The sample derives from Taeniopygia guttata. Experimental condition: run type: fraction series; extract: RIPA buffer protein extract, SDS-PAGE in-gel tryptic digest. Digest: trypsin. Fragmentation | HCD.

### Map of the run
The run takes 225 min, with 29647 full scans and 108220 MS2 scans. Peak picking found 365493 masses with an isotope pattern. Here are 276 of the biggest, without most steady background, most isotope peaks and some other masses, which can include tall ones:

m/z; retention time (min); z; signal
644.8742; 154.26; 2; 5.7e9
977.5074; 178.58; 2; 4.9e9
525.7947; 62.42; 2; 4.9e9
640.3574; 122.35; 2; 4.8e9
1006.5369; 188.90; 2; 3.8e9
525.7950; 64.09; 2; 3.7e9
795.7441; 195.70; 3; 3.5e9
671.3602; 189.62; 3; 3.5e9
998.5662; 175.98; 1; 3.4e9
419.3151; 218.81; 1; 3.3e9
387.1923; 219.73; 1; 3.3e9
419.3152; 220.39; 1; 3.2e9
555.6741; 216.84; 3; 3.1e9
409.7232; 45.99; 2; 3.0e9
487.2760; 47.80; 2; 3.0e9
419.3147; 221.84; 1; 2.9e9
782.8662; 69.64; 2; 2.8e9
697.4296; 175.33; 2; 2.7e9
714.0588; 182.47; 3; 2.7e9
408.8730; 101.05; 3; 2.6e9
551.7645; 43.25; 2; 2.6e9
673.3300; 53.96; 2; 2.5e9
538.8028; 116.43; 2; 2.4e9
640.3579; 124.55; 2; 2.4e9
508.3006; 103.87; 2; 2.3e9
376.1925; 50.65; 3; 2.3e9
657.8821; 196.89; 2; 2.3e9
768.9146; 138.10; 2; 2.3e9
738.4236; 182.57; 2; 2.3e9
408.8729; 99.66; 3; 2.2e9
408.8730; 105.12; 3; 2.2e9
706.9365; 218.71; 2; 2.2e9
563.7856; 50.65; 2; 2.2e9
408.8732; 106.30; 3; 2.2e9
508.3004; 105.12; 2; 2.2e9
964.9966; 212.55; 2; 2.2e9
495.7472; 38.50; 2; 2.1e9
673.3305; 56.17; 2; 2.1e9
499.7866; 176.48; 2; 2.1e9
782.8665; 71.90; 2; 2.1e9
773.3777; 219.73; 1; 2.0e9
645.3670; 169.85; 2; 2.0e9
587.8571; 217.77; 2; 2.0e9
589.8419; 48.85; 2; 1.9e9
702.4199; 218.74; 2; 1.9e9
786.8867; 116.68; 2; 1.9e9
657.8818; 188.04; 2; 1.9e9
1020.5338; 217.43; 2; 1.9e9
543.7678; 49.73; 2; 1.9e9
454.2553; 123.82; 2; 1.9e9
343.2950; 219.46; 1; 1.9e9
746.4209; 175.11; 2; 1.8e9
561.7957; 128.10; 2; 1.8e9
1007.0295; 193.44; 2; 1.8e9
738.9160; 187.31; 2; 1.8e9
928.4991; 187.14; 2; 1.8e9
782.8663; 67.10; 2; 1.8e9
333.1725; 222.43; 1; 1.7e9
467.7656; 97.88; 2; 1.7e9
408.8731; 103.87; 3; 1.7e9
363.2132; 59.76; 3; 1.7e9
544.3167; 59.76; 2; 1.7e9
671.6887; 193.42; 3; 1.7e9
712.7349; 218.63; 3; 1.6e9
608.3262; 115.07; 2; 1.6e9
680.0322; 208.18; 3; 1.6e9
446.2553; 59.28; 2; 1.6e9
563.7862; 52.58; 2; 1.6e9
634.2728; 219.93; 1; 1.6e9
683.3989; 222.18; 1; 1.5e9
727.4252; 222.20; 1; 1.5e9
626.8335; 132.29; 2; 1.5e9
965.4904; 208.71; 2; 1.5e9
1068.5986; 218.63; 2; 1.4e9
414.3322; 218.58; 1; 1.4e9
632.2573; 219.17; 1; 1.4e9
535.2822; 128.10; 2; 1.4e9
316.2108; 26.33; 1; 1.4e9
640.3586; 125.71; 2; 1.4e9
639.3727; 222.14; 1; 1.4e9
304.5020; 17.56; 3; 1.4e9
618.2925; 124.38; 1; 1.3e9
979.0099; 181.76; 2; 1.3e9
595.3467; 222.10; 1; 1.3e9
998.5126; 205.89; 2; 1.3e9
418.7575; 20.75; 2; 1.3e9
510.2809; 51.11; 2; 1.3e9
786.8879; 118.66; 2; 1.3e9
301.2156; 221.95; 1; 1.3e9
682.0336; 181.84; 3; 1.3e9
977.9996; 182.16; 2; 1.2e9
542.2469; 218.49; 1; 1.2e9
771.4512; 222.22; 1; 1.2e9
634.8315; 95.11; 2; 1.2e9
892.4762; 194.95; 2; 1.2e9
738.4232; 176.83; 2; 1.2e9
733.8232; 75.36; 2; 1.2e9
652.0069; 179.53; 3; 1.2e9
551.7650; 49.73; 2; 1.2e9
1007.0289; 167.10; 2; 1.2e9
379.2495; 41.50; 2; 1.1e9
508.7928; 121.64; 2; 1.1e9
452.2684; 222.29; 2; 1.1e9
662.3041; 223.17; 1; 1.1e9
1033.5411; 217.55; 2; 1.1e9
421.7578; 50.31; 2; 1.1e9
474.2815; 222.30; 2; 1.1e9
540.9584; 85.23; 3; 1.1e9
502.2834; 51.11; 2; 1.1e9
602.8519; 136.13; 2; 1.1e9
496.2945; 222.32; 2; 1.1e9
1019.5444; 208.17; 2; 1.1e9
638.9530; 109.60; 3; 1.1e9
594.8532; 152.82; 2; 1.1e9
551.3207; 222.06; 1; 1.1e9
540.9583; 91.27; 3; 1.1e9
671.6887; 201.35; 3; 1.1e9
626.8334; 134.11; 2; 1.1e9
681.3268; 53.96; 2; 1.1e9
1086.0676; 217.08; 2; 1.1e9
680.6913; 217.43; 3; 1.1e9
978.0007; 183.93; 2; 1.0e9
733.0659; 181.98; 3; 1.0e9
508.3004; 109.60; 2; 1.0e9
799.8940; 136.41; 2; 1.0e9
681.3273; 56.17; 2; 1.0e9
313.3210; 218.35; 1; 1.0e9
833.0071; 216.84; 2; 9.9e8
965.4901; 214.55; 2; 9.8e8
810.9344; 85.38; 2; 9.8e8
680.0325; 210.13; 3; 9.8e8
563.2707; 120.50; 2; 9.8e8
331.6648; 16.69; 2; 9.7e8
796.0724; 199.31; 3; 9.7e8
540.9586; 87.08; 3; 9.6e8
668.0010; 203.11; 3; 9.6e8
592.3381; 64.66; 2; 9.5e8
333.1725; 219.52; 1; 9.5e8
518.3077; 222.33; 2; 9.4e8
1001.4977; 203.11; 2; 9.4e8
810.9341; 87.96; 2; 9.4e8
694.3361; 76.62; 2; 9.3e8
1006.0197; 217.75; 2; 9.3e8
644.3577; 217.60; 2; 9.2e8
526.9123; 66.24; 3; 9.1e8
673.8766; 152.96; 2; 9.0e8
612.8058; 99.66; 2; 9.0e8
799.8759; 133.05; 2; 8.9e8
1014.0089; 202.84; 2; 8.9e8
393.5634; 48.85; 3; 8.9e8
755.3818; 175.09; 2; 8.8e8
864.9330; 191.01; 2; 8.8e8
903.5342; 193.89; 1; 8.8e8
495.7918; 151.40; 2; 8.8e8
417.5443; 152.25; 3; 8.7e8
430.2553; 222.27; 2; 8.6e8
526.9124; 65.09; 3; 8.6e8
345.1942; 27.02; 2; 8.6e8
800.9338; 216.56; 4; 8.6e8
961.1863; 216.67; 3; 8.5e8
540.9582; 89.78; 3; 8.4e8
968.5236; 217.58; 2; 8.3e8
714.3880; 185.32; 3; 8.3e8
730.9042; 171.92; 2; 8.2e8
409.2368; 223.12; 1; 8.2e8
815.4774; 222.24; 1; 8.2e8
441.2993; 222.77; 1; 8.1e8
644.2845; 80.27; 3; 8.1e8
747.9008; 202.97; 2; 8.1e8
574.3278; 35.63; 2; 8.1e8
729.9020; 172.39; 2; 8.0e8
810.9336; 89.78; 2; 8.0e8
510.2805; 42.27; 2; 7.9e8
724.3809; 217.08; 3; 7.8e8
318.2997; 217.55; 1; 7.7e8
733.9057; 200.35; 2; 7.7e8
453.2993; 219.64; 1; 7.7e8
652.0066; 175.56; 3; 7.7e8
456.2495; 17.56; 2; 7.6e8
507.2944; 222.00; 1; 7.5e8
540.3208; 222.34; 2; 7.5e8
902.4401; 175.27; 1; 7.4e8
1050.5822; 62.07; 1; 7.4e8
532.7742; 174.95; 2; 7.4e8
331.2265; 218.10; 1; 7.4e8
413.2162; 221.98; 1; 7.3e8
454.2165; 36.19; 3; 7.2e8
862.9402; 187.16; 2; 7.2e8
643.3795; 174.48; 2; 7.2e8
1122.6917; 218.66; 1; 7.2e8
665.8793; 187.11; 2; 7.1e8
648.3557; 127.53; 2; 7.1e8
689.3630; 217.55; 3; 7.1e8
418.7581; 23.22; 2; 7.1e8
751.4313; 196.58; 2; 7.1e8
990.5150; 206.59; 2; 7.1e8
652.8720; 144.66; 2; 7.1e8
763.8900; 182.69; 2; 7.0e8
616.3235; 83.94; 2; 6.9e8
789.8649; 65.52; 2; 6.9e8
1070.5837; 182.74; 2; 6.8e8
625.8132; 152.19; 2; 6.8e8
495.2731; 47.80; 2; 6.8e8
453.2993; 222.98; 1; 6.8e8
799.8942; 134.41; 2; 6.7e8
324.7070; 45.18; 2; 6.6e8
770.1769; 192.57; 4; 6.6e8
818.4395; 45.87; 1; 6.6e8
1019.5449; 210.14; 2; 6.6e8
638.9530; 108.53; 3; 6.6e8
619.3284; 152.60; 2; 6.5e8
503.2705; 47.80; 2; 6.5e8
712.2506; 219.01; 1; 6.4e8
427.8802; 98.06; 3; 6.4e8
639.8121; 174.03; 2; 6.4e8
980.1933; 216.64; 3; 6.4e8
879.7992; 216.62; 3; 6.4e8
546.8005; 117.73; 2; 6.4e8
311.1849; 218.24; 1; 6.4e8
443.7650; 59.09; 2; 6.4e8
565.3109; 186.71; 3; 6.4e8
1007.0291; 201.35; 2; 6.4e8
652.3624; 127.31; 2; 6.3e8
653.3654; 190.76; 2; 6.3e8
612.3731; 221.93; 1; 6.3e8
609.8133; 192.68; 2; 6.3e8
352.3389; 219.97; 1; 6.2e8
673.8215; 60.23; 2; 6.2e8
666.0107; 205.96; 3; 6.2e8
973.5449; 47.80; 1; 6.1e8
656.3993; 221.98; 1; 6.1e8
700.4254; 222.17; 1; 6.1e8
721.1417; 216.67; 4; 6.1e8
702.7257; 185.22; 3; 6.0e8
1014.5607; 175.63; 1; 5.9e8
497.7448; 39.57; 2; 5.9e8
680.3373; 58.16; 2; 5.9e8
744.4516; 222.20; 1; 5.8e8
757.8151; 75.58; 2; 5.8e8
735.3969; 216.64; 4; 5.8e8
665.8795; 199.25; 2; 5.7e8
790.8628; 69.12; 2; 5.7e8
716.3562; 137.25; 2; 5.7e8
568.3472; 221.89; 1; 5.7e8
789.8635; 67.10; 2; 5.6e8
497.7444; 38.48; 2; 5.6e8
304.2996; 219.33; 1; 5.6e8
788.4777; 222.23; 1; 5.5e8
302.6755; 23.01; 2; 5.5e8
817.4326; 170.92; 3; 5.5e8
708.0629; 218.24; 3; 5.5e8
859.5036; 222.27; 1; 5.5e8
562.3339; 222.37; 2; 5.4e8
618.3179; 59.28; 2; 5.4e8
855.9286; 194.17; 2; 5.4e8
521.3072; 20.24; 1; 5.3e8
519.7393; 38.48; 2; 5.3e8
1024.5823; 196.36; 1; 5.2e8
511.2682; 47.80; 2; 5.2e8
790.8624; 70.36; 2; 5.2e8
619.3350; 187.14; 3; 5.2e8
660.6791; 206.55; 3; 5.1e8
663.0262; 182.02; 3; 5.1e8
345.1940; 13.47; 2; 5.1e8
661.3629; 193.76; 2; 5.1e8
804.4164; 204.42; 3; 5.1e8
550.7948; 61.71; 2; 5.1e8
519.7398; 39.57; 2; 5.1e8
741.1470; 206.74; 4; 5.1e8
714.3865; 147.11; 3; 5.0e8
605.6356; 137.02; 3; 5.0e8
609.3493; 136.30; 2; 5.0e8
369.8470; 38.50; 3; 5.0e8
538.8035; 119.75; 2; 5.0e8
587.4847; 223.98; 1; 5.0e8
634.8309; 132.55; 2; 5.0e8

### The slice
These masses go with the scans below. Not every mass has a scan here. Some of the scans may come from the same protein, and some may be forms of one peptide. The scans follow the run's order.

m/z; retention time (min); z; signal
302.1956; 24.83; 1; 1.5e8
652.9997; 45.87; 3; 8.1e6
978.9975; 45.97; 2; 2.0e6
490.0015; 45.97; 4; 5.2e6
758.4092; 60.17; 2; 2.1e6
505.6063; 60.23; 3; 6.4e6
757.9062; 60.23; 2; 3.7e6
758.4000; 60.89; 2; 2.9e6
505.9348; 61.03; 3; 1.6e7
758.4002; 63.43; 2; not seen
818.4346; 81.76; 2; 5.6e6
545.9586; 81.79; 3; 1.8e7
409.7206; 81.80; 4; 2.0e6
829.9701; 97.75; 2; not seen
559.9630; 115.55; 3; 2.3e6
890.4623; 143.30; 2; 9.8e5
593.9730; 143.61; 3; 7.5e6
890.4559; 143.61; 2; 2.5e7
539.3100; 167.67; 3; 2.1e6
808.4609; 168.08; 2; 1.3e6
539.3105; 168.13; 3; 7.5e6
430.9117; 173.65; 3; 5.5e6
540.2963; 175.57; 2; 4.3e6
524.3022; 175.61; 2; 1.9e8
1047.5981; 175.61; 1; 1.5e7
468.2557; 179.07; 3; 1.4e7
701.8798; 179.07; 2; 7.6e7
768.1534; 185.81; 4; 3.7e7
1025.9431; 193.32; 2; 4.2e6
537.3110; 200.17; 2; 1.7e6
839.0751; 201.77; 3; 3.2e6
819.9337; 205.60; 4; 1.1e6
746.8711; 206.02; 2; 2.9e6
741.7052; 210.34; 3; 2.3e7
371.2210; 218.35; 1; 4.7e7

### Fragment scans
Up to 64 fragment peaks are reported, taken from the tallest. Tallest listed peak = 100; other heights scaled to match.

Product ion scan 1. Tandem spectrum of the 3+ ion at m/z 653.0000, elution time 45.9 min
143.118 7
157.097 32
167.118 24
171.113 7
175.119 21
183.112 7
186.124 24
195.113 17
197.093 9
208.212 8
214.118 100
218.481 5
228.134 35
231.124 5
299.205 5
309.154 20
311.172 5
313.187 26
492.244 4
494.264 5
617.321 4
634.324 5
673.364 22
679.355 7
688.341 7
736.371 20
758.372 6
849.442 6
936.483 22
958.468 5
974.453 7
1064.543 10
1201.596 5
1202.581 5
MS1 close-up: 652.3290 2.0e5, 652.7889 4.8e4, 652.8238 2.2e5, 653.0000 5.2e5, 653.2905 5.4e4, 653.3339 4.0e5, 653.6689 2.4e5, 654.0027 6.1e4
Marked peaks: 157.10 = b2 | 175.12 = y1 | 228.13 = b3 | 494.26 = y4 | 679.36 = y6 | 736.37 = y7 | 758.37 = y14^2+ | 849.44 = y8 | 936.48 = y9 | 1064.54 = y10 | 1201.60 = y11
Hits:
#1 VGAVDADKHQSLGGQYGVR (0.99)

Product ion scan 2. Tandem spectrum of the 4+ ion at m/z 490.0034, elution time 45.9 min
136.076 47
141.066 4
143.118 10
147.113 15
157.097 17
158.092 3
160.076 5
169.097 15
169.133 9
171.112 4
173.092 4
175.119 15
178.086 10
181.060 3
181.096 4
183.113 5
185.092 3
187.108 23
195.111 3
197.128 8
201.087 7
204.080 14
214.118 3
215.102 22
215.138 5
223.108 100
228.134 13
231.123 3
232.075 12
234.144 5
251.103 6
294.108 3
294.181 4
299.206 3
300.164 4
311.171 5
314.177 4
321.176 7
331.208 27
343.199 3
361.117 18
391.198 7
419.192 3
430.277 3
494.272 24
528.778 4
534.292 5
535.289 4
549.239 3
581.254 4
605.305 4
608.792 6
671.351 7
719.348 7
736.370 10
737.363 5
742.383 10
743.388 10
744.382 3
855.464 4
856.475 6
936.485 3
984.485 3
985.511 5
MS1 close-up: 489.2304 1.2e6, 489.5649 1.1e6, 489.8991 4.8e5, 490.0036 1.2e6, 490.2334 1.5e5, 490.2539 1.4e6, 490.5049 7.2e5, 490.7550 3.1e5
The same neutral mass as scan 1, in a different charge state and at about the same time. Shared peaks include scan 1's b2, b3, y1, y4, y7 and y9.
Marked peaks: 136.08 = immonium Y | 157.10 = b2 | 158.09 = y1-NH3 | 175.12 = y1 | 228.13 = b3 | 331.21 = y3 | 494.27 = y4 | 605.31 = y5-NH3 | 719.35 = y7-NH3 | 736.37 = y7 | 936.49 = y9
Hits:
#1 VGAVDADKHQSLGGQYGVR (0.90)

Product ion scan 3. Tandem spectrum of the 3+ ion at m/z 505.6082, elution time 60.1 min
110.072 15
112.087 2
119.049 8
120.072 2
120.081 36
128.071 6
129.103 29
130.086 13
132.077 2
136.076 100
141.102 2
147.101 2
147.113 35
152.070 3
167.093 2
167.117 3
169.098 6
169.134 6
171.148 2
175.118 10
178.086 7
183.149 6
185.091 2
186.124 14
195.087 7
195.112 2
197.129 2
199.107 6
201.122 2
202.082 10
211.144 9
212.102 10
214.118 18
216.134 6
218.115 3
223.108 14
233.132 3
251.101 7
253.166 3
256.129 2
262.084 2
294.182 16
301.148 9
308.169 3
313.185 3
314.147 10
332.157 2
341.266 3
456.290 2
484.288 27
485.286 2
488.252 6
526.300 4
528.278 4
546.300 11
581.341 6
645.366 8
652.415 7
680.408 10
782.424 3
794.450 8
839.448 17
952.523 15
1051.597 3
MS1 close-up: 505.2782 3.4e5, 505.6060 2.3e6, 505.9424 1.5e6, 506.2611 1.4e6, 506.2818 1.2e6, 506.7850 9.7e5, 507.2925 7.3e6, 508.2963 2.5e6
Marked peaks: 110.07 = immonium H | 112.09 = immonium R-NH3 | 136.08 = immonium Y | 175.12 = y1 | 223.11 = a2 | 251.10 = b2 | 301.15 = int. SNV | 308.17 = int. LGH | 313.19 = int. NVV | 526.30 = y10^2+ | 546.30 = y5 | 645.37 = y6 | 782.42 = y7 | 839.45 = y8 | 952.52 = y9 | 1051.60 = y10
Hits:
#1 YSNVVLGHVNGTVR (0.99)

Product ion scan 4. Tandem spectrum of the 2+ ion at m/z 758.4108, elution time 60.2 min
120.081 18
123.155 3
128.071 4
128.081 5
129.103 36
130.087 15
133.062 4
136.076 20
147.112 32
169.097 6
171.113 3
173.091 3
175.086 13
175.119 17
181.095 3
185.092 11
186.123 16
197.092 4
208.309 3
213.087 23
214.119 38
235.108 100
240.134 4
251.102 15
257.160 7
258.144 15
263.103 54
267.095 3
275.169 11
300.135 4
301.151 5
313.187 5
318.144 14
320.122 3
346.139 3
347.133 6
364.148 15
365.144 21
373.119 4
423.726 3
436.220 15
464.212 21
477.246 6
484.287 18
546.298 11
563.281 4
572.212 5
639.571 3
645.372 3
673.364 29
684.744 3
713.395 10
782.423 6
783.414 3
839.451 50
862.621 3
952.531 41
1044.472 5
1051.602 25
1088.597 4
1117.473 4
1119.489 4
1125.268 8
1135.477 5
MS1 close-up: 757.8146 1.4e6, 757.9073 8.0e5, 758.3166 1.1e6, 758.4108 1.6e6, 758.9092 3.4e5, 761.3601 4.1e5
Marked peaks: 136.08 = immonium Y | 175.12 = y1 | 240.13 = int. GTV-H2O | 251.10 = b2 | 257.16 = y2-NH3 | 258.14 = int. GTV | 301.15 = int. SNV | 313.19 = int. NVV | 347.13 = b3-H2O | 365.14 = b3 | 436.22 = a4 | 464.21 = b4 | 546.30 = y5 | 563.28 = b5 | 645.37 = y6 | 782.42 = y7 | 839.45 = y8 | 952.53 = y9 | 1051.60 = y10
Hits:
#1 YSNVVLGHVNGTVR via the M+1 peak (0.99)

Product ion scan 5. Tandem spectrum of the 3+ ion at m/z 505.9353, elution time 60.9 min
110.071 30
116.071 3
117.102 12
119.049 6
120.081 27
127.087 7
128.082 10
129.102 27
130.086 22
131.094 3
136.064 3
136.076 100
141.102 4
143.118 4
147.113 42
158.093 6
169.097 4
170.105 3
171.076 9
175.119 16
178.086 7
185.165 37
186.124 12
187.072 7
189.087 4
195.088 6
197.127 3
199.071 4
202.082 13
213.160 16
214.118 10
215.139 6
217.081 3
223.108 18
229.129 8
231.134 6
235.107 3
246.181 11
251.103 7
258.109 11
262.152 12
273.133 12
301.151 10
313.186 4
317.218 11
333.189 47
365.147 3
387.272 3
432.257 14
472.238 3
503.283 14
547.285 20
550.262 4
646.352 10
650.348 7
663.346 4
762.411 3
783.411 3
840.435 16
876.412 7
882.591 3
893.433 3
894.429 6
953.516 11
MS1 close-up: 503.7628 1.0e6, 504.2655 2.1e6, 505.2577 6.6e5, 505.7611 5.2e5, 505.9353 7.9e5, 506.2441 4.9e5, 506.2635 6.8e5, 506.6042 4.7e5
Relative to scan 3, this peptide measures about 0.98 Da heavier. Shared peaks include that scan's b2 and y1. Moved by the same mass: scan 3's y5 to 547.29, y6 to 646.35, y7 to 783.41, y8 to 840.44, y9 to 953.52.
Marked peaks: 110.07 = immonium H | 136.08 = immonium Y | 158.09 = y1-NH3 | 175.12 = y1 | 223.11 = a2 | 251.10 = b2 | 301.15 = int. SNV | 313.19 = int. NVV | 365.15 = b3 | 432.26 = y4 | 547.29 = y5 | 646.35 = y6 | 783.41 = y7 | 840.44 = y8 | 953.52 = y9
Hits:
#1 YSNVVLGHVN[Deamidated]GTVR (0.99)

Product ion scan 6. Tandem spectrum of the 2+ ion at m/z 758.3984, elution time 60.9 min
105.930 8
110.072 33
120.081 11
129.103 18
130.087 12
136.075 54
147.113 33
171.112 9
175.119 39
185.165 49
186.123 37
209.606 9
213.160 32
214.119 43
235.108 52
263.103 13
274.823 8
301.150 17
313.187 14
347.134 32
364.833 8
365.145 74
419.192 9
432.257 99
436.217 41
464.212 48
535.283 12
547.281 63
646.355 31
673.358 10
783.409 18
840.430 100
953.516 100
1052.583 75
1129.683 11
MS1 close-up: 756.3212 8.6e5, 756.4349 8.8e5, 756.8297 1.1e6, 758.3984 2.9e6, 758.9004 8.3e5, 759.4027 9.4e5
The same neutral mass as scan 5, in a different charge state and at about the same time. Recurring here: scan 5's b3, y1, y4, y5, y6, y7, y8 and y9.
Marked peaks: 110.07 = immonium H | 136.08 = immonium Y | 171.11 = int. LG | 175.12 = y1 | 185.17 = int. VL-CO | 186.12 = int. NV-CO | 213.16 = int. VL | 214.12 = int. NV | 301.15 = int. SNV | 313.19 = int. NVV | 347.13 = b3-H2O | 365.15 = b3 | 432.26 = y4 | 436.22 = a4 | 464.21 = b4 | 547.28 = y5 | 646.36 = y6 | 783.41 = y7 | 840.43 = y8 | 953.52 = y9 | 1052.58 = y10
Hits:
#1 YSNVVLGHVN[Deamidated]GTVR (0.99)

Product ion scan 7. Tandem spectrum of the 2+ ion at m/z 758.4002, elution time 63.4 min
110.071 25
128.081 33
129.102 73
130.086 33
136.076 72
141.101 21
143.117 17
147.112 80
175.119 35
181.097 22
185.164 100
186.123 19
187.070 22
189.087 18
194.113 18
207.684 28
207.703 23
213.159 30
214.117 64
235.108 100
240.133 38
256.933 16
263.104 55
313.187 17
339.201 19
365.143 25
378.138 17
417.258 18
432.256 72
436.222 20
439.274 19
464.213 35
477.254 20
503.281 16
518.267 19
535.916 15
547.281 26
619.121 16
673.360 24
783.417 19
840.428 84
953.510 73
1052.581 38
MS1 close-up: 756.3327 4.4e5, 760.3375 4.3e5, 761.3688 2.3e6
Same neutral mass as scan 5, in a different charge state, but 3 min later. The peaks in common include scan 5's b3, y1, y4, y5, y7, y8 and y9.
Marked peaks: 110.07 = immonium H | 136.08 = immonium Y | 175.12 = y1 | 313.19 = int. NVV | 365.14 = b3 | 432.26 = y4 | 464.21 = b4 | 477.25 = y9^2+ | 547.28 = y5 | 783.42 = y7 | 840.43 = y8 | 953.51 = y9 | 1052.58 = y10
Hits:
#1 YSNVVLGHVN[Deamidated]GTVR (0.99)

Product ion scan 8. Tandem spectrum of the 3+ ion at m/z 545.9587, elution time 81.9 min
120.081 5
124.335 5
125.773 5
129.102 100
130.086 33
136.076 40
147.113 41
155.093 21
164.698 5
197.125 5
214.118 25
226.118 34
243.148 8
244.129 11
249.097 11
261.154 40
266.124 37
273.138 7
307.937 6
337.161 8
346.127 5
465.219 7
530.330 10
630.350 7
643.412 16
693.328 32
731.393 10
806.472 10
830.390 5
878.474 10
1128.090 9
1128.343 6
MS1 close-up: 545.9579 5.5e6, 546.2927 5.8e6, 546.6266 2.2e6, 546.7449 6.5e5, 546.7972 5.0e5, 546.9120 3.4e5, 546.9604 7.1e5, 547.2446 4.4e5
Marked peaks: 129.10 = y1-H2O | 130.09 = y1-NH3 | 136.08 = immonium Y | 147.11 = y1 | 214.12 = int. VN | 244.13 = y2-NH3 | 249.10 = b2-NH3 | 261.15 = y2 | 266.12 = b2 | 337.16 = b3 | 465.22 = b4 | 530.33 = y5 | 643.41 = y6 | 693.33 = b6 | 806.47 = y7 | 830.39 = b7
Hits:
#1 HQAQIDHYLGLVNK (0.99)

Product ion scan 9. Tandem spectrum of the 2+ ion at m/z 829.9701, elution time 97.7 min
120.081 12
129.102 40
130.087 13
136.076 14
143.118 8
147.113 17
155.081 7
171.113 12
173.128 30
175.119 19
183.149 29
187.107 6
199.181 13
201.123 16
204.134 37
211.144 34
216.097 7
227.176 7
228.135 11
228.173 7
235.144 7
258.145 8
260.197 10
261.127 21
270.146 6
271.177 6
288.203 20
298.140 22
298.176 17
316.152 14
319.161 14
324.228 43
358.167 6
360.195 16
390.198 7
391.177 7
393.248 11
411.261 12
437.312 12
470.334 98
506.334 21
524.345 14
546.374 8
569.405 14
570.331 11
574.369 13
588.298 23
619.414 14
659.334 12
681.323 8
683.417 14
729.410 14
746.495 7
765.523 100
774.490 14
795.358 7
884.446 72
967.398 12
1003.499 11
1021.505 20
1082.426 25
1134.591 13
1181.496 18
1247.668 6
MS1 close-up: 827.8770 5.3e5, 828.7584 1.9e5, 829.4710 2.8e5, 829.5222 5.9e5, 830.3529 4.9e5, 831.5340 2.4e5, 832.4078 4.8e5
Marked peaks: 129.10 = y1-H2O | 130.09 = y1-NH3 | 147.11 = y1 | 173.13 = a2 | 187.11 = y2-NH3 | 201.12 = b2 | 204.13 = y2 | 270.15 = int. APT | 298.18 = b3 | 319.16 = y3 | 324.23 = int. LPI | 390.20 = y4 | 393.25 = b4-H2O | 411.26 = b4 | 437.31 = int. LPIL | 506.33 = b5-H2O | 524.35 = b5 | 574.37 = int. PILLH | 588.30 = y6 | 619.41 = b6-H2O | 659.33 = y7 | 729.41 = y14^2+ | 746.50 = a7 | 774.49 = b7 | 884.45 = y9 | 1003.50 = y10-H2O | 1021.51 = y10 | 1134.59 = y11 | 1247.67 = y12
Hits:
#1 SLPILLHPQAPTADGK via the M+1 peak (0.99)

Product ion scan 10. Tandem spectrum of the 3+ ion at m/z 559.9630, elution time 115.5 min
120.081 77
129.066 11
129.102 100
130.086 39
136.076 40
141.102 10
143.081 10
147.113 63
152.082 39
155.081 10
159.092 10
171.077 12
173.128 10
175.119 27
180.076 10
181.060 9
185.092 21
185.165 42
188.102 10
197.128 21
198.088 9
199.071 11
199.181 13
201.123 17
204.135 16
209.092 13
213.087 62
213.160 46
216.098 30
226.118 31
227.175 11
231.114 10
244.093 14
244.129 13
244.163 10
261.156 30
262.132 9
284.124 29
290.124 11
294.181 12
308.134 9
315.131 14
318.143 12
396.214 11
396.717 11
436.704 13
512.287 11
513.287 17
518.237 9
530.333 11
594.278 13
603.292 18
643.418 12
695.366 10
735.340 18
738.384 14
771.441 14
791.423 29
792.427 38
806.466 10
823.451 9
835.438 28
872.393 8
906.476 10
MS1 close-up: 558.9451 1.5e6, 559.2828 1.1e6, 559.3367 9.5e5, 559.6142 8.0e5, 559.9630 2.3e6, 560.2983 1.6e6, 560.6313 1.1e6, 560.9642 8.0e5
Relative to scan 8, this peptide measures about 42.01 Da heavier. Shared peaks include that scan's y1, y2, y5, y6 and y7. Shifted by that mass: that scan's b2 to 308.13, b6 to 735.34, b7 to 872.39.
Marked peaks: 129.10 = y1-H2O | 130.09 = y1-NH3 | 136.08 = immonium Y | 147.11 = y1 | 152.08 = a1 | 180.08 = b1 | 244.13 = y2-NH3 | 261.16 = y2 | 290.12 = b2-H2O | 308.13 = b2 | 436.70 = b7^2+ | 518.24 = b8^2+ | 530.33 = y5 | 594.28 = b10-H2O^2+ | 603.29 = b10^2+ | 643.42 = y6 | 735.34 = b6 | 806.47 = y7 | 872.39 = b7
Hits:
#1 [Acetyl]-HQAQIDHYLGLVNK (0.90)

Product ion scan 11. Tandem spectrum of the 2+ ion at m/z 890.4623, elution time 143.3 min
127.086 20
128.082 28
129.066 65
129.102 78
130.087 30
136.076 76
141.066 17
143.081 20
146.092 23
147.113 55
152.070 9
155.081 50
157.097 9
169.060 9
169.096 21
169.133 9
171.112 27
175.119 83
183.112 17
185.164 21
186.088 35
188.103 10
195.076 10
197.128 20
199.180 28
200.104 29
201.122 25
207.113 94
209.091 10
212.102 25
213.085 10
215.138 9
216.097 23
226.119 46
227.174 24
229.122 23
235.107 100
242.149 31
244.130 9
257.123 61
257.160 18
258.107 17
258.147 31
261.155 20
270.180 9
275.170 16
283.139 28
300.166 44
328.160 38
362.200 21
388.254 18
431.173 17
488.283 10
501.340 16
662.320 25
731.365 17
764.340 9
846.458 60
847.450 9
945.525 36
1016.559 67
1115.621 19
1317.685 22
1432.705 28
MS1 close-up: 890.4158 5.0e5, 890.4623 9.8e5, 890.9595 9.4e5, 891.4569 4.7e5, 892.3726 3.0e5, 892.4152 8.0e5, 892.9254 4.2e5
Marked peaks: 129.10 = y1-H2O | 130.09 = y1-NH3 | 136.08 = immonium Y | 147.11 = y1 | 207.11 = a2 | 235.11 = b2 | 257.16 = y2-H2O | 258.15 = y2-NH3 | 270.18 = int. VAV | 275.17 = y2 | 388.25 = y3 | 431.17 = int. LDSD | 501.34 = y4 | 764.34 = b7 | 846.46 = y7 | 945.53 = y8 | 1016.56 = y9 | 1115.62 = y10 | 1317.69 = y12 | 1432.71 = y13
Hits:
#1 AYLDSDVAVSEELIQK (0.90)

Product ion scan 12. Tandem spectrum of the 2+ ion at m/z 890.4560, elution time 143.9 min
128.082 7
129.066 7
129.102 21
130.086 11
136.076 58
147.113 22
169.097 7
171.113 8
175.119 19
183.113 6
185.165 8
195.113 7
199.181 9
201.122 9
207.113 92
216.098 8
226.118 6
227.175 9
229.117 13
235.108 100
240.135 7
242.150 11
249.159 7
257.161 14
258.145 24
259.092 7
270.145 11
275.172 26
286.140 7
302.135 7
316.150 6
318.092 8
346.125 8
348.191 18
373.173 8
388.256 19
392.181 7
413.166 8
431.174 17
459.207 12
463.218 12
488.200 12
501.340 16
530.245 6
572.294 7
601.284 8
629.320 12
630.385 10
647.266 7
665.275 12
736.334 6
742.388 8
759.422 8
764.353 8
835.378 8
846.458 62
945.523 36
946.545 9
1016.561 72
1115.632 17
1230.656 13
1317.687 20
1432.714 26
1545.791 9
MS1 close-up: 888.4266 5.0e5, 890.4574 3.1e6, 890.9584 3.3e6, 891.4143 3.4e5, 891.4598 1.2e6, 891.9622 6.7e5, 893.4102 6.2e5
The same precursor as scan 11. The peaks in common include that scan's y3, y4, y7, y8, y9, y10, y12 and y13.
Marked peaks: 129.10 = y1-H2O | 130.09 = y1-NH3 | 136.08 = immonium Y | 147.11 = y1 | 171.11 = int. VA | 199.18 = int. LI-CO | 201.12 = int. LD-CO | 207.11 = a2 | 227.18 = int. LI | 229.12 = int. LD | 235.11 = b2 | 242.15 = int. IQ | 257.16 = y2-H2O | 258.15 = y2-NH3 | 259.09 = int. EE | 275.17 = y2 | 286.14 = int. DVA | 302.14 = int. SDV | 316.15 = int. LDS | 318.09 = int. DSD | 346.13 = int. SEE | 348.19 = b3 | 373.17 = int. SDVA | 388.26 = y3 | 392.18 = int. YLD | 431.17 = int. LDSD | 459.21 = int. SEEL | 463.22 = b4 | 501.34 = y4 | 630.39 = y5 | 647.27 = b6-H2O | 665.28 = b6 | 759.42 = y6 | 764.35 = b7 | 835.38 = b8 | 846.46 = y7 | 945.52 = y8 | 1016.56 = y9 | 1115.63 = y10 | 1230.66 = y11 | 1317.69 = y12 | 1432.71 = y13 | 1545.79 = y14
Hits:
#1 AYLDSDVAVSEELIQK (0.99)

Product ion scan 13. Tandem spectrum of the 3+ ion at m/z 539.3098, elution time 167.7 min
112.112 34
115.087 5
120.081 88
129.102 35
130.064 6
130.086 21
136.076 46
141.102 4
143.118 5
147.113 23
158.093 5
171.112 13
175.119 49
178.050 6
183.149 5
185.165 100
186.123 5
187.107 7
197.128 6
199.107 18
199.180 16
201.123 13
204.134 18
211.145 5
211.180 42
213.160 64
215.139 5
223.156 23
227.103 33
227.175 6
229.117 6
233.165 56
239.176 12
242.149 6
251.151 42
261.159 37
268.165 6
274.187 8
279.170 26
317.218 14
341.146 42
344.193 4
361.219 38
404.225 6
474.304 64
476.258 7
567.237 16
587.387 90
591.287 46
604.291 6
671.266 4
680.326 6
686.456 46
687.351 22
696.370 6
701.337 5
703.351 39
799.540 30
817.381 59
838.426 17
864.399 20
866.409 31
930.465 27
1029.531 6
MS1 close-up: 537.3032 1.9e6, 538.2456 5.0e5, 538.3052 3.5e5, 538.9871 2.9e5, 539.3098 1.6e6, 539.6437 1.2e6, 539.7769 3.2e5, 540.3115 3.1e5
Marked peaks: 158.09 = y1-NH3 | 175.12 = y1 | 223.16 = a2 | 251.15 = b2 | 268.17 = int. LPG | 274.19 = y2 | 341.15 = int. PGAD | 344.19 = y3-NH3 | 361.22 = y3 | 474.30 = y4 | 476.26 = b5 | 567.24 = int. PGADPE | 587.39 = y5 | 591.29 = b6 | 686.46 = y6 | 799.54 = y7 | 817.38 = b8 | 930.47 = b9 | 1029.53 = b10
Hits:
#1 HLPGADPELVLLSVR (0.99)

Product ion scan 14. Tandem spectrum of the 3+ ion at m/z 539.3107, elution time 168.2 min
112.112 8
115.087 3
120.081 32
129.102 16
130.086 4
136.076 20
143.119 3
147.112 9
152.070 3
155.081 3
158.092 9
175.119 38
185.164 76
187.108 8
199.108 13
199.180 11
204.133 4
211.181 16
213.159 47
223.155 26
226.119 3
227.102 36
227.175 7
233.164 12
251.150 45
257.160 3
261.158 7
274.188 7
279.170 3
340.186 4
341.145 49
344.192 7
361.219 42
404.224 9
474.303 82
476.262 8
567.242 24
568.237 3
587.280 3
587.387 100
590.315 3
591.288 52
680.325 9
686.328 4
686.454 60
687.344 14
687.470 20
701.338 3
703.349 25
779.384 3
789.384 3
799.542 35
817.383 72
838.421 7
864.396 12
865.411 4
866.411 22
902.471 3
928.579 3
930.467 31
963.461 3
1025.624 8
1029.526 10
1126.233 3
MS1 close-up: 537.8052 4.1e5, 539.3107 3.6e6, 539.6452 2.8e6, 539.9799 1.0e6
Same precursor as scan 13. Recurring here: scan 13's b10, y1, y2, y3, y4, y5, y6 and y7.
Marked peaks: 155.08 = int. PG | 158.09 = y1-NH3 | 175.12 = y1 | 185.16 = int. LV-CO | 187.11 = int. SV | 199.11 = int. PE-CO | 199.18 = int. LL-CO | 213.16 = int. LV | 223.16 = a2 | 226.12 = int. PGA | 227.10 = int. PE | 227.18 = int. LL | 251.15 = b2 | 257.16 = y2-NH3 | 274.19 = y2 | 340.19 = int. PEL | 341.15 = int. PGAD | 344.19 = y3-NH3 | 361.22 = y3 | 474.30 = y4 | 476.26 = b5 | 567.24 = int. PGADPE | 587.39 = y5 | 591.29 = b6 | 686.45 = y6 | 789.38 = a8 | 799.54 = y7 | 817.38 = b8 | 902.47 = a9 | 928.58 = y8 | 930.47 = b9 | 1029.53 = b10
Hits:
#1 HLPGADPELVLLSVR (0.99)

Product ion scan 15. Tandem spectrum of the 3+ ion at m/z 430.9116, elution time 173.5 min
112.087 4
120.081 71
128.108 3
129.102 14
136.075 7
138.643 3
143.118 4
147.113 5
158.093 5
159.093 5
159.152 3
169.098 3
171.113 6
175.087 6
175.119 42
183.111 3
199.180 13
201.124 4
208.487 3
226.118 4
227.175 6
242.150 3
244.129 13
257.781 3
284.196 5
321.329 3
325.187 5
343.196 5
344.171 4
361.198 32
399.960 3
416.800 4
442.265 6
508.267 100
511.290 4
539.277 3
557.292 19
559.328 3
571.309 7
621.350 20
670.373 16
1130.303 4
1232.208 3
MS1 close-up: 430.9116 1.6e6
Marked peaks: 112.09 = immonium R-NH3 | 120.08 = immonium F | 158.09 = y1-NH3 | 159.09 = immonium W | 175.12 = y1 | 199.18 = int. LL-CO | 226.12 = b2-H2O | 227.18 = int. LL | 244.13 = b2 | 325.19 = b3-H2O | 343.20 = b3 | 344.17 = y2-NH3 | 361.20 = y2 | 442.27 = b4 | 508.27 = y3 | 539.28 = b5-H2O | 557.29 = b5 | 621.35 = y4 | 670.37 = b6
Hits:
#1 DKVVDLLFWR (0.99)

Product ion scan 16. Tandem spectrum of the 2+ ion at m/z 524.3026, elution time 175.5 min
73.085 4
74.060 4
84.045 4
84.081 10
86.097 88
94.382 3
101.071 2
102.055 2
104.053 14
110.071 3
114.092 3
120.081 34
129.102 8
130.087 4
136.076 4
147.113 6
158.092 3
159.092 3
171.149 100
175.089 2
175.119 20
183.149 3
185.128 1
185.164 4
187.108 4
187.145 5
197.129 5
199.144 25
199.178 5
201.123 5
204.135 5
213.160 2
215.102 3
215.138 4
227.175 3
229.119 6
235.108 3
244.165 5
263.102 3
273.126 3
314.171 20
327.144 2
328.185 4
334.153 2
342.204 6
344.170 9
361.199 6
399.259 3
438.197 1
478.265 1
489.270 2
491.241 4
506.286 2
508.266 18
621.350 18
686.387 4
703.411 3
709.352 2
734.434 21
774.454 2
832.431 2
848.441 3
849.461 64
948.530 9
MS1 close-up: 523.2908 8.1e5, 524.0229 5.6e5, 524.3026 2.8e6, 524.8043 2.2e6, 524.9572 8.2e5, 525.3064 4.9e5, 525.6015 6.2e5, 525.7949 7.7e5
Compared with scan 15, this peptide measures about 243.12 Da lighter. The peaks in common include scan 15's y1, y2, y3 and y4. Shifted by that mass: that scan's b4 to 199.14 (b2 here), b5 to 314.17 (b3 here).
Marked peaks: 86.10 = immonium L/I | 120.08 = immonium F | 158.09 = y1-NH3 | 159.09 = immonium W | 171.15 = a2 | 175.12 = y1 | 187.11 = int. VD-CO | 199.14 = b2 | 201.12 = int. DL-CO | 215.10 = int. VD | 227.18 = int. LL | 229.12 = int. DL | 314.17 = b3 | 328.19 = int. VDL | 334.15 = int. FW | 342.20 = int. DLL | 344.17 = y2-NH3 | 361.20 = y2 | 489.27 = int. DLLF | 491.24 = y3-NH3 | 508.27 = y3 | 621.35 = y4 | 734.43 = y5 | 832.43 = y6-NH3 | 849.46 = y6 | 948.53 = y7
Hits:
#1 VVDLLFWR (0.99)

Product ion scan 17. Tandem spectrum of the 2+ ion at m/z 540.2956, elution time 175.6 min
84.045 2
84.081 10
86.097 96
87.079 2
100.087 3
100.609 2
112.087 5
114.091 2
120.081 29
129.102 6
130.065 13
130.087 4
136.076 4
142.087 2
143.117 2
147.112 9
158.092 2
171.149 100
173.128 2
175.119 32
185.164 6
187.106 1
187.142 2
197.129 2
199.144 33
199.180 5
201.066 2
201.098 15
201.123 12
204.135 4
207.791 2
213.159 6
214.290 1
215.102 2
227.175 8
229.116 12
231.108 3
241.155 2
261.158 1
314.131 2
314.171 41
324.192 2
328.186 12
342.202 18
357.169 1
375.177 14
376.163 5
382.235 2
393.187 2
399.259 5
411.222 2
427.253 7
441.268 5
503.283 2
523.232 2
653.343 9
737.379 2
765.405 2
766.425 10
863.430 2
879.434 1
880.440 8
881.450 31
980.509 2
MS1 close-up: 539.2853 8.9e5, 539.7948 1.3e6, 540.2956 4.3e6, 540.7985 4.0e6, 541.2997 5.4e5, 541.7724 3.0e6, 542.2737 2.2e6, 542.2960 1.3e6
Against scan 16, this peptide measures about 31.99 Da heavier. The peaks in common include scan 16's b2, b3 and y1. Shifted by that mass: scan 16's y2 to 393.19, y4 to 653.34, y5 to 766.43, y6 to 881.45.
Marked peaks: 86.10 = immonium L/I | 112.09 = immonium R-NH3 | 120.08 = immonium F | 158.09 = y1-NH3 | 171.15 = a2 | 175.12 = y1 | 187.11 = int. VD-CO | 199.14 = b2 | 199.18 = int. LL-CO | 215.10 = int. VD | 227.18 = int. LL | 261.16 = int. LF | 314.17 = b3 | 328.19 = int. VDL | 342.20 = int. DLL | 375.18 = y2-H2O | 376.16 = y2-NH3 | 393.19 = y2 | 399.26 = a4 | 427.25 = b4 | 441.27 = int. VDLL | 523.23 = y3-NH3 | 653.34 = y4 | 766.43 = y5 | 881.45 = y6
Hits:
#1 VVDLLFW[Dioxidation]R (0.90)

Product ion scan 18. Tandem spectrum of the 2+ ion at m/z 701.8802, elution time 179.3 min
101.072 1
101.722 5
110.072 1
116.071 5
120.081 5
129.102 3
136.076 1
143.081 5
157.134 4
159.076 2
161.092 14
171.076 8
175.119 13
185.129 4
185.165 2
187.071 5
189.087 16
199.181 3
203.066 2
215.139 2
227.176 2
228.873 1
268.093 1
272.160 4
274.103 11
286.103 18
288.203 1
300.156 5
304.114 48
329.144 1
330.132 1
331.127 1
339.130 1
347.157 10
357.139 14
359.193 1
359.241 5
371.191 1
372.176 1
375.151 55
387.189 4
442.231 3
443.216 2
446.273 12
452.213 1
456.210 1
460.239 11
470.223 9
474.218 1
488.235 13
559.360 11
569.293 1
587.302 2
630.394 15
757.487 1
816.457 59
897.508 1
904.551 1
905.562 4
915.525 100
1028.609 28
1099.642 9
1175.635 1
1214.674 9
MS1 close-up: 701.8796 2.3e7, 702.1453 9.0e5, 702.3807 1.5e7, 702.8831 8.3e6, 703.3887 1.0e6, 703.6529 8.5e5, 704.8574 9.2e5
Marked peaks: 143.08 = int. AA | 157.13 = int. AI-CO | 159.08 = int. SA | 161.09 = a2 | 171.08 = b2-H2O | 175.12 = y1 | 185.13 = int. AI | 187.07 = int. DA | 189.09 = b2 | 203.07 = int. SD | 272.16 = int. ALS | 274.10 = int. SDA | 286.10 = b3-H2O | 288.20 = y2 | 300.16 = int. DAI | 304.11 = b3 | 347.16 = a4 | 357.14 = b4-H2O | 359.24 = y3 | 371.19 = int. DAAL | 375.15 = b4 | 387.19 = int. SDAI | 446.27 = y4 | 460.24 = a5 | 470.22 = b5-H2O | 488.24 = b5 | 559.36 = y5 | 569.29 = b6-H2O | 587.30 = b6 | 630.39 = y6 | 816.46 = y8 | 897.51 = y9-H2O | 915.53 = y9 | 1028.61 = y10 | 1099.64 = y11 | 1214.67 = y12
Hits:
#1 TSDAIVDAALSALR (0.99)

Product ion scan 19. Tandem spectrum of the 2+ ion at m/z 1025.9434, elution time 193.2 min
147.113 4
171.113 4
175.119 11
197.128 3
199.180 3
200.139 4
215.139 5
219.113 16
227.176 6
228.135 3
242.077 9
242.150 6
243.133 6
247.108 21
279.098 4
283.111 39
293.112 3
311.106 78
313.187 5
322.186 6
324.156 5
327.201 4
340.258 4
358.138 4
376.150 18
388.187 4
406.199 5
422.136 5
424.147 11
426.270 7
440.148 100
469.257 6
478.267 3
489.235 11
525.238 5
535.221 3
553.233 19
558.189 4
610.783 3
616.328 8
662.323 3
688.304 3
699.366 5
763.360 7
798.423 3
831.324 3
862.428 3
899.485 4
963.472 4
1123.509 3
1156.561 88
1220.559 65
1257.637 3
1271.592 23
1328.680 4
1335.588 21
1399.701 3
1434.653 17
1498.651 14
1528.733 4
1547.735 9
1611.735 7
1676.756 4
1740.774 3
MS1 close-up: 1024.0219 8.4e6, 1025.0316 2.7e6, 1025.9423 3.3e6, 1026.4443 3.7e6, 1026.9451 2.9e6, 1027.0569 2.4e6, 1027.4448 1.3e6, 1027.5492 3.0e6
Marked peaks: 175.12 = y1 | 215.14 = int. EL-CO | 243.13 = int. EL | 247.11 = b2-CH4SO | 279.10 = int. YD | 283.11 = a2 | 293.11 = int. YE | 311.11 = b2 | 322.19 = y2 | 376.15 = b3-CH4SO | 388.19 = int. YEL-H2O | 406.20 = int. YEL | 422.14 = b3-H2O | 440.15 = b3 | 469.26 = y3 | 489.24 = b4-CH4SO | 525.24 = a4 | 535.22 = b4-H2O | 553.23 = b4 | 610.78 = y9^2+ | 616.33 = y4 | 699.37 = y5-CH4SO | 763.36 = y5 | 831.32 = b6 | 862.43 = y6 | 963.47 = y7 | 1123.51 = y8 | 1156.56 = y9-CH4SO | 1220.56 = y9 | 1271.59 = y10-CH4SO | 1335.59 = y10 | 1434.65 = y11-CH4SO | 1498.65 = y11 | 1547.74 = y12-CH4SO | 1611.74 = y12 | 1740.77 = y13
Hits:
#1 M[Oxidation]YELYDPC[Carbamidomethyl]TVM[Oxidation]FFFR (0.99)

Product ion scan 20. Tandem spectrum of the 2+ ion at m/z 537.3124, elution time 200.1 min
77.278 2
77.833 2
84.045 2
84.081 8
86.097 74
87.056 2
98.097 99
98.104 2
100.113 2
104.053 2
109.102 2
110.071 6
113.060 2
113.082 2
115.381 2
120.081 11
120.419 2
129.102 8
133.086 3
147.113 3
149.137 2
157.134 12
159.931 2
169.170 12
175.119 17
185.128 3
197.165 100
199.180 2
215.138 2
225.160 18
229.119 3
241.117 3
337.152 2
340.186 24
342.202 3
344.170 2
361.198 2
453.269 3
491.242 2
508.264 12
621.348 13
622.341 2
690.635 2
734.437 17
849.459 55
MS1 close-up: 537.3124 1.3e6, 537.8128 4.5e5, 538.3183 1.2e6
Against scan 16, this peptide measures about 26.02 Da heavier. Recurring here: scan 16's y1, y2, y3, y4, y5 and y6. Shifted by that mass: that scan's b2 to 225.16, b3 to 340.19.
Marked peaks: 86.10 = immonium L/I | 98.10 = a1 | 120.08 = immonium F | 175.12 = y1 | 197.17 = a2 | 225.16 = b2 | 229.12 = int. DL | 340.19 = b3 | 342.20 = int. DLL | 344.17 = y2-NH3 | 361.20 = y2 | 453.27 = b4 | 491.24 = y3-NH3 | 508.26 = y3 | 621.35 = y4 | 734.44 = y5 | 849.46 = y6
Hits:
#1 [Delta:H(2)C(2)]-VVDLLFWR (0.85)

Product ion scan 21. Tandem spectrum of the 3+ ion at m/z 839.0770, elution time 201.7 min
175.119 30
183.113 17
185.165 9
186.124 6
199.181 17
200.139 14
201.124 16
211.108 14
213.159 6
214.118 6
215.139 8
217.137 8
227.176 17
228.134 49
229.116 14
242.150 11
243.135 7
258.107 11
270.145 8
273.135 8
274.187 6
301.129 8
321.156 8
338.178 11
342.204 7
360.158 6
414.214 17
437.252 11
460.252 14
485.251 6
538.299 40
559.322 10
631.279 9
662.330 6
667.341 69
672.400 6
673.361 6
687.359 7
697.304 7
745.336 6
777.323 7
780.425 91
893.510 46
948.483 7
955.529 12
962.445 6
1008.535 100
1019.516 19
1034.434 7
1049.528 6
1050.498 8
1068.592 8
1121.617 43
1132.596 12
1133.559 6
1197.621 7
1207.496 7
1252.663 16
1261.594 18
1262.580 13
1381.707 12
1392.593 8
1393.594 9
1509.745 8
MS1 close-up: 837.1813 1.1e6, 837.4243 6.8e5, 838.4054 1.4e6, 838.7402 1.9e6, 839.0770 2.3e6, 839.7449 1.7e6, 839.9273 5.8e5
Marked peaks: 175.12 = y1 | 183.11 = int. TV-H2O | 199.18 = int. II-CO | 200.14 = a2 | 201.12 = int. TV | 211.11 = b2-NH3 | 215.14 = int. IE-CO | 227.18 = int. II | 228.13 = b2 | 243.14 = int. IE | 258.11 = int. QE | 273.14 = int. NW-CO | 301.13 = int. NW | 321.16 = y2-NH3 | 342.20 = int. IDI | 360.16 = int. MID | 414.21 = b3 | 437.25 = y3 | 485.25 = b4 | 538.30 = y4 | 631.28 = b10^2+ | 667.34 = y5 | 780.43 = y6 | 893.51 = y7 | 1008.54 = y8 | 1050.50 = y17^2+ | 1121.62 = y9 | 1252.66 = y10 | 1381.71 = y11 | 1392.59 = b11 | 1393.59 = b11 isotope
Hits:
#1 INWAM[Oxidation]EDKQEMIDIIETVYR via the M+2 peak (0.99)

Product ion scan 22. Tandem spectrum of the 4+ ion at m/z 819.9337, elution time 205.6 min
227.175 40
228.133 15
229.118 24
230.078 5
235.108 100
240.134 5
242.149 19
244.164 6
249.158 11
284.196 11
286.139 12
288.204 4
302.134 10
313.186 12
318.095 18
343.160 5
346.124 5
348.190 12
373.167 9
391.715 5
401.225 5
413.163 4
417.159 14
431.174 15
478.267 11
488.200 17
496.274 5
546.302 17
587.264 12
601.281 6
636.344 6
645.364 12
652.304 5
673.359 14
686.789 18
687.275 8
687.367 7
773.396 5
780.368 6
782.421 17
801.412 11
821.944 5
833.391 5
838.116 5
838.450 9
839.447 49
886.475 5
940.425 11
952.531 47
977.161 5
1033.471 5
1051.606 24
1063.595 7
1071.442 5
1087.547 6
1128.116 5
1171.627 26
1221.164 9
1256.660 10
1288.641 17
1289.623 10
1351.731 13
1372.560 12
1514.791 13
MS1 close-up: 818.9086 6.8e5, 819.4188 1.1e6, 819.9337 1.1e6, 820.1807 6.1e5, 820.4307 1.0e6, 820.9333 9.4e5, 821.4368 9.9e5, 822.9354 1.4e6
Marked peaks: 227.18 = int. LI | 229.12 = int. LD | 235.11 = b2 | 242.15 = int. IQ | 286.14 = int. DVA | 302.13 = int. SDV | 313.19 = int. NVV | 346.12 = int. SEE | 348.19 = b3 | 391.72 = y7^2+ | 417.16 = int. DSDV | 431.17 = int. LDSD | 546.30 = y5 | 645.36 = y6 | 782.42 = y7 | 821.94 = y15^2+ | 838.12 = y23^3+ | 838.45 = y23^3+ isotope | 839.45 = y8 | 952.53 = y9 | 1051.61 = y10 | 1063.60 = y19^2+ | 1128.12 = y20^2+ | 1171.63 = y21^2+ | 1221.16 = y22^2+ | 1256.66 = y23^2+ | 1351.73 = y13 | 1514.79 = y14
Hits:
#1 AYLDSDVAVSEELIQKYSNVVLGHVNGTVR via the M+1 peak (0.99)

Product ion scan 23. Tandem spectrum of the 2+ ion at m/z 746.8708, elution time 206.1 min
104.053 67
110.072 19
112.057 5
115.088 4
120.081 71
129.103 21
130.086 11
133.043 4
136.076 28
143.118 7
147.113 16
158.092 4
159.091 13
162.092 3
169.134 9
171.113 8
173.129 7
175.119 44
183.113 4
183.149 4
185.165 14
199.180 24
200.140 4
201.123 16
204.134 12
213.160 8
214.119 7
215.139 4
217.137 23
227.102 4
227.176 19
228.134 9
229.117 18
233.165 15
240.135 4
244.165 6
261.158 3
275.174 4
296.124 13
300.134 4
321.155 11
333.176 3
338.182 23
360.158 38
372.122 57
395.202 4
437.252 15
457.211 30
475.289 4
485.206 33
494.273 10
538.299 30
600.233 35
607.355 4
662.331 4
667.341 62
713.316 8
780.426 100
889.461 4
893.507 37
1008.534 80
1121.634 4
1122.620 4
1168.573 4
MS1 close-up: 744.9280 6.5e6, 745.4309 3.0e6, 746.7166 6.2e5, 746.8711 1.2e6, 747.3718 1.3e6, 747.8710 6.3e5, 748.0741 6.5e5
Marked peaks: 104.05 = immonium M | 136.08 = immonium Y | 158.09 = y1-NH3 | 173.13 = int. TV-CO | 175.12 = y1 | 183.11 = int. TV-H2O | 199.18 = int. II-CO | 201.12 = int. TV | 227.18 = int. II | 229.12 = int. ID | 321.16 = y2-NH3 | 338.18 = y2 | 360.16 = int. MID | 372.12 = b3 | 437.25 = y3 | 457.21 = a4 | 485.21 = b4 | 538.30 = y4 | 600.23 = b5 | 667.34 = y5 | 713.32 = b6 | 780.43 = y6 | 893.51 = y7 | 1008.53 = y8
Hits:
#1 [Gln->pyro-Glu]-QEMIDIIETVYR (0.99)

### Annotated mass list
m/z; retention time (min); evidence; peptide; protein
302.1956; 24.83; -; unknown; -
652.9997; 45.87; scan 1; VGAVDADKHQSLGGQYGVR; PDIA6
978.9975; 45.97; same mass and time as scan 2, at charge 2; VGAVDADKHQSLGGQYGVR; PDIA6
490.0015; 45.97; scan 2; VGAVDADKHQSLGGQYGVR; PDIA6
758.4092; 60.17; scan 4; YSNVVLGHVNGTVR via the M+1 peak; RTN4
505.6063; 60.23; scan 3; YSNVVLGHVNGTVR; RTN4
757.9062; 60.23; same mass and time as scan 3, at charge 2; YSNVVLGHVNGTVR; RTN4
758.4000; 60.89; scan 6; YSNVVLGHVN[Deamidated]GTVR; RTN4
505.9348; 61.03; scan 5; YSNVVLGHVN[Deamidated]GTVR; RTN4
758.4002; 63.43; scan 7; YSNVVLGHVN[Deamidated]GTVR; RTN4
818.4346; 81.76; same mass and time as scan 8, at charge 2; HQAQIDHYLGLVNK; RTN4
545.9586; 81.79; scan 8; HQAQIDHYLGLVNK; RTN4
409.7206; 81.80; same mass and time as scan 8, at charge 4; HQAQIDHYLGLVNK; RTN4
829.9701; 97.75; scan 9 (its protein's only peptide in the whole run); SLPILLHPQAPTADGK via the M+1 peak; Selenoprotein M (A0A674G769) (rests on one peptide)
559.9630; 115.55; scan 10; [Acetyl]-HQAQIDHYLGLVNK; RTN4
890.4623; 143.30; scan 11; AYLDSDVAVSEELIQK; RTN4
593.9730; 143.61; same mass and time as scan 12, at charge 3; AYLDSDVAVSEELIQK; RTN4
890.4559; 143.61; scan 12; AYLDSDVAVSEELIQK; RTN4
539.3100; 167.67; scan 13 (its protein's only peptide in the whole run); HLPGADPELVLLSVR; Selenoprotein M (A0A674G769) (rests on one peptide)
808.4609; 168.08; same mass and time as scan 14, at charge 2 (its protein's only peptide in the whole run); HLPGADPELVLLSVR; Selenoprotein M (A0A674G769) (rests on one peptide)
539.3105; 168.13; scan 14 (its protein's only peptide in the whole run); HLPGADPELVLLSVR; Selenoprotein M (A0A674G769) (rests on one peptide)
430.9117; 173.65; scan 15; DKVVDLLFWR; RTN4
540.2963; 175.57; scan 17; VVDLLFW[Dioxidation]R; RTN4
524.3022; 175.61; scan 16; VVDLLFWR; RTN4
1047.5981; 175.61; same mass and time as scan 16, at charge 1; VVDLLFWR; RTN4
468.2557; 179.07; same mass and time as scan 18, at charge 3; TSDAIVDAALSALR; PDIA6
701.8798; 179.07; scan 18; TSDAIVDAALSALR; PDIA6
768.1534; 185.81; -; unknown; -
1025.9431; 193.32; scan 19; M[Oxidation]YELYDPC[Carbamidomethyl]TVM[Oxidation]FFFR; TXNL4A
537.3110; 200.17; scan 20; [Delta:H(2)C(2)]-VVDLLFWR; RTN4
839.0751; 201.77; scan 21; INWAM[Oxidation]EDKQEMIDIIETVYR via the M+2 peak; TXNL4A
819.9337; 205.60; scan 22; AYLDSDVAVSEELIQKYSNVVLGHVNGTVR via the M+1 peak; RTN4
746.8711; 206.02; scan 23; [Gln->pyro-Glu]-QEMIDIIETVYR; TXNL4A
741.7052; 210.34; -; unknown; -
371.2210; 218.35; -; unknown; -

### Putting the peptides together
- Scans 1, 2 and 18: 2 peptides of Protein disulfide-isomerase A6 (PDIA6, H0ZS56). These scans cover residues 116-134 and 157-170 of its 489 residues.
- Scans 3, 4, 5, 6, 7, 8, 10, 11, 12, 15, 16, 17, 20 and 22: 6 peptides of Reticulon (RTN4, A0A674HBF9). These scans cover residues 10-19, 82-111 and 165-178 of its 199 residues.
- Scans 9, 13 and 14: 2 peptides of Selenoprotein M (A0A674G769). These scans cover residues 35-49 and 83-98 of its 111 residues.
- Scans 19, 21 and 23: 3 peptides of Thioredoxin-like protein 4A (TXNL4A, A0A674GPN2). These scans cover residues 271-285 and 301-320 of its 341 residues.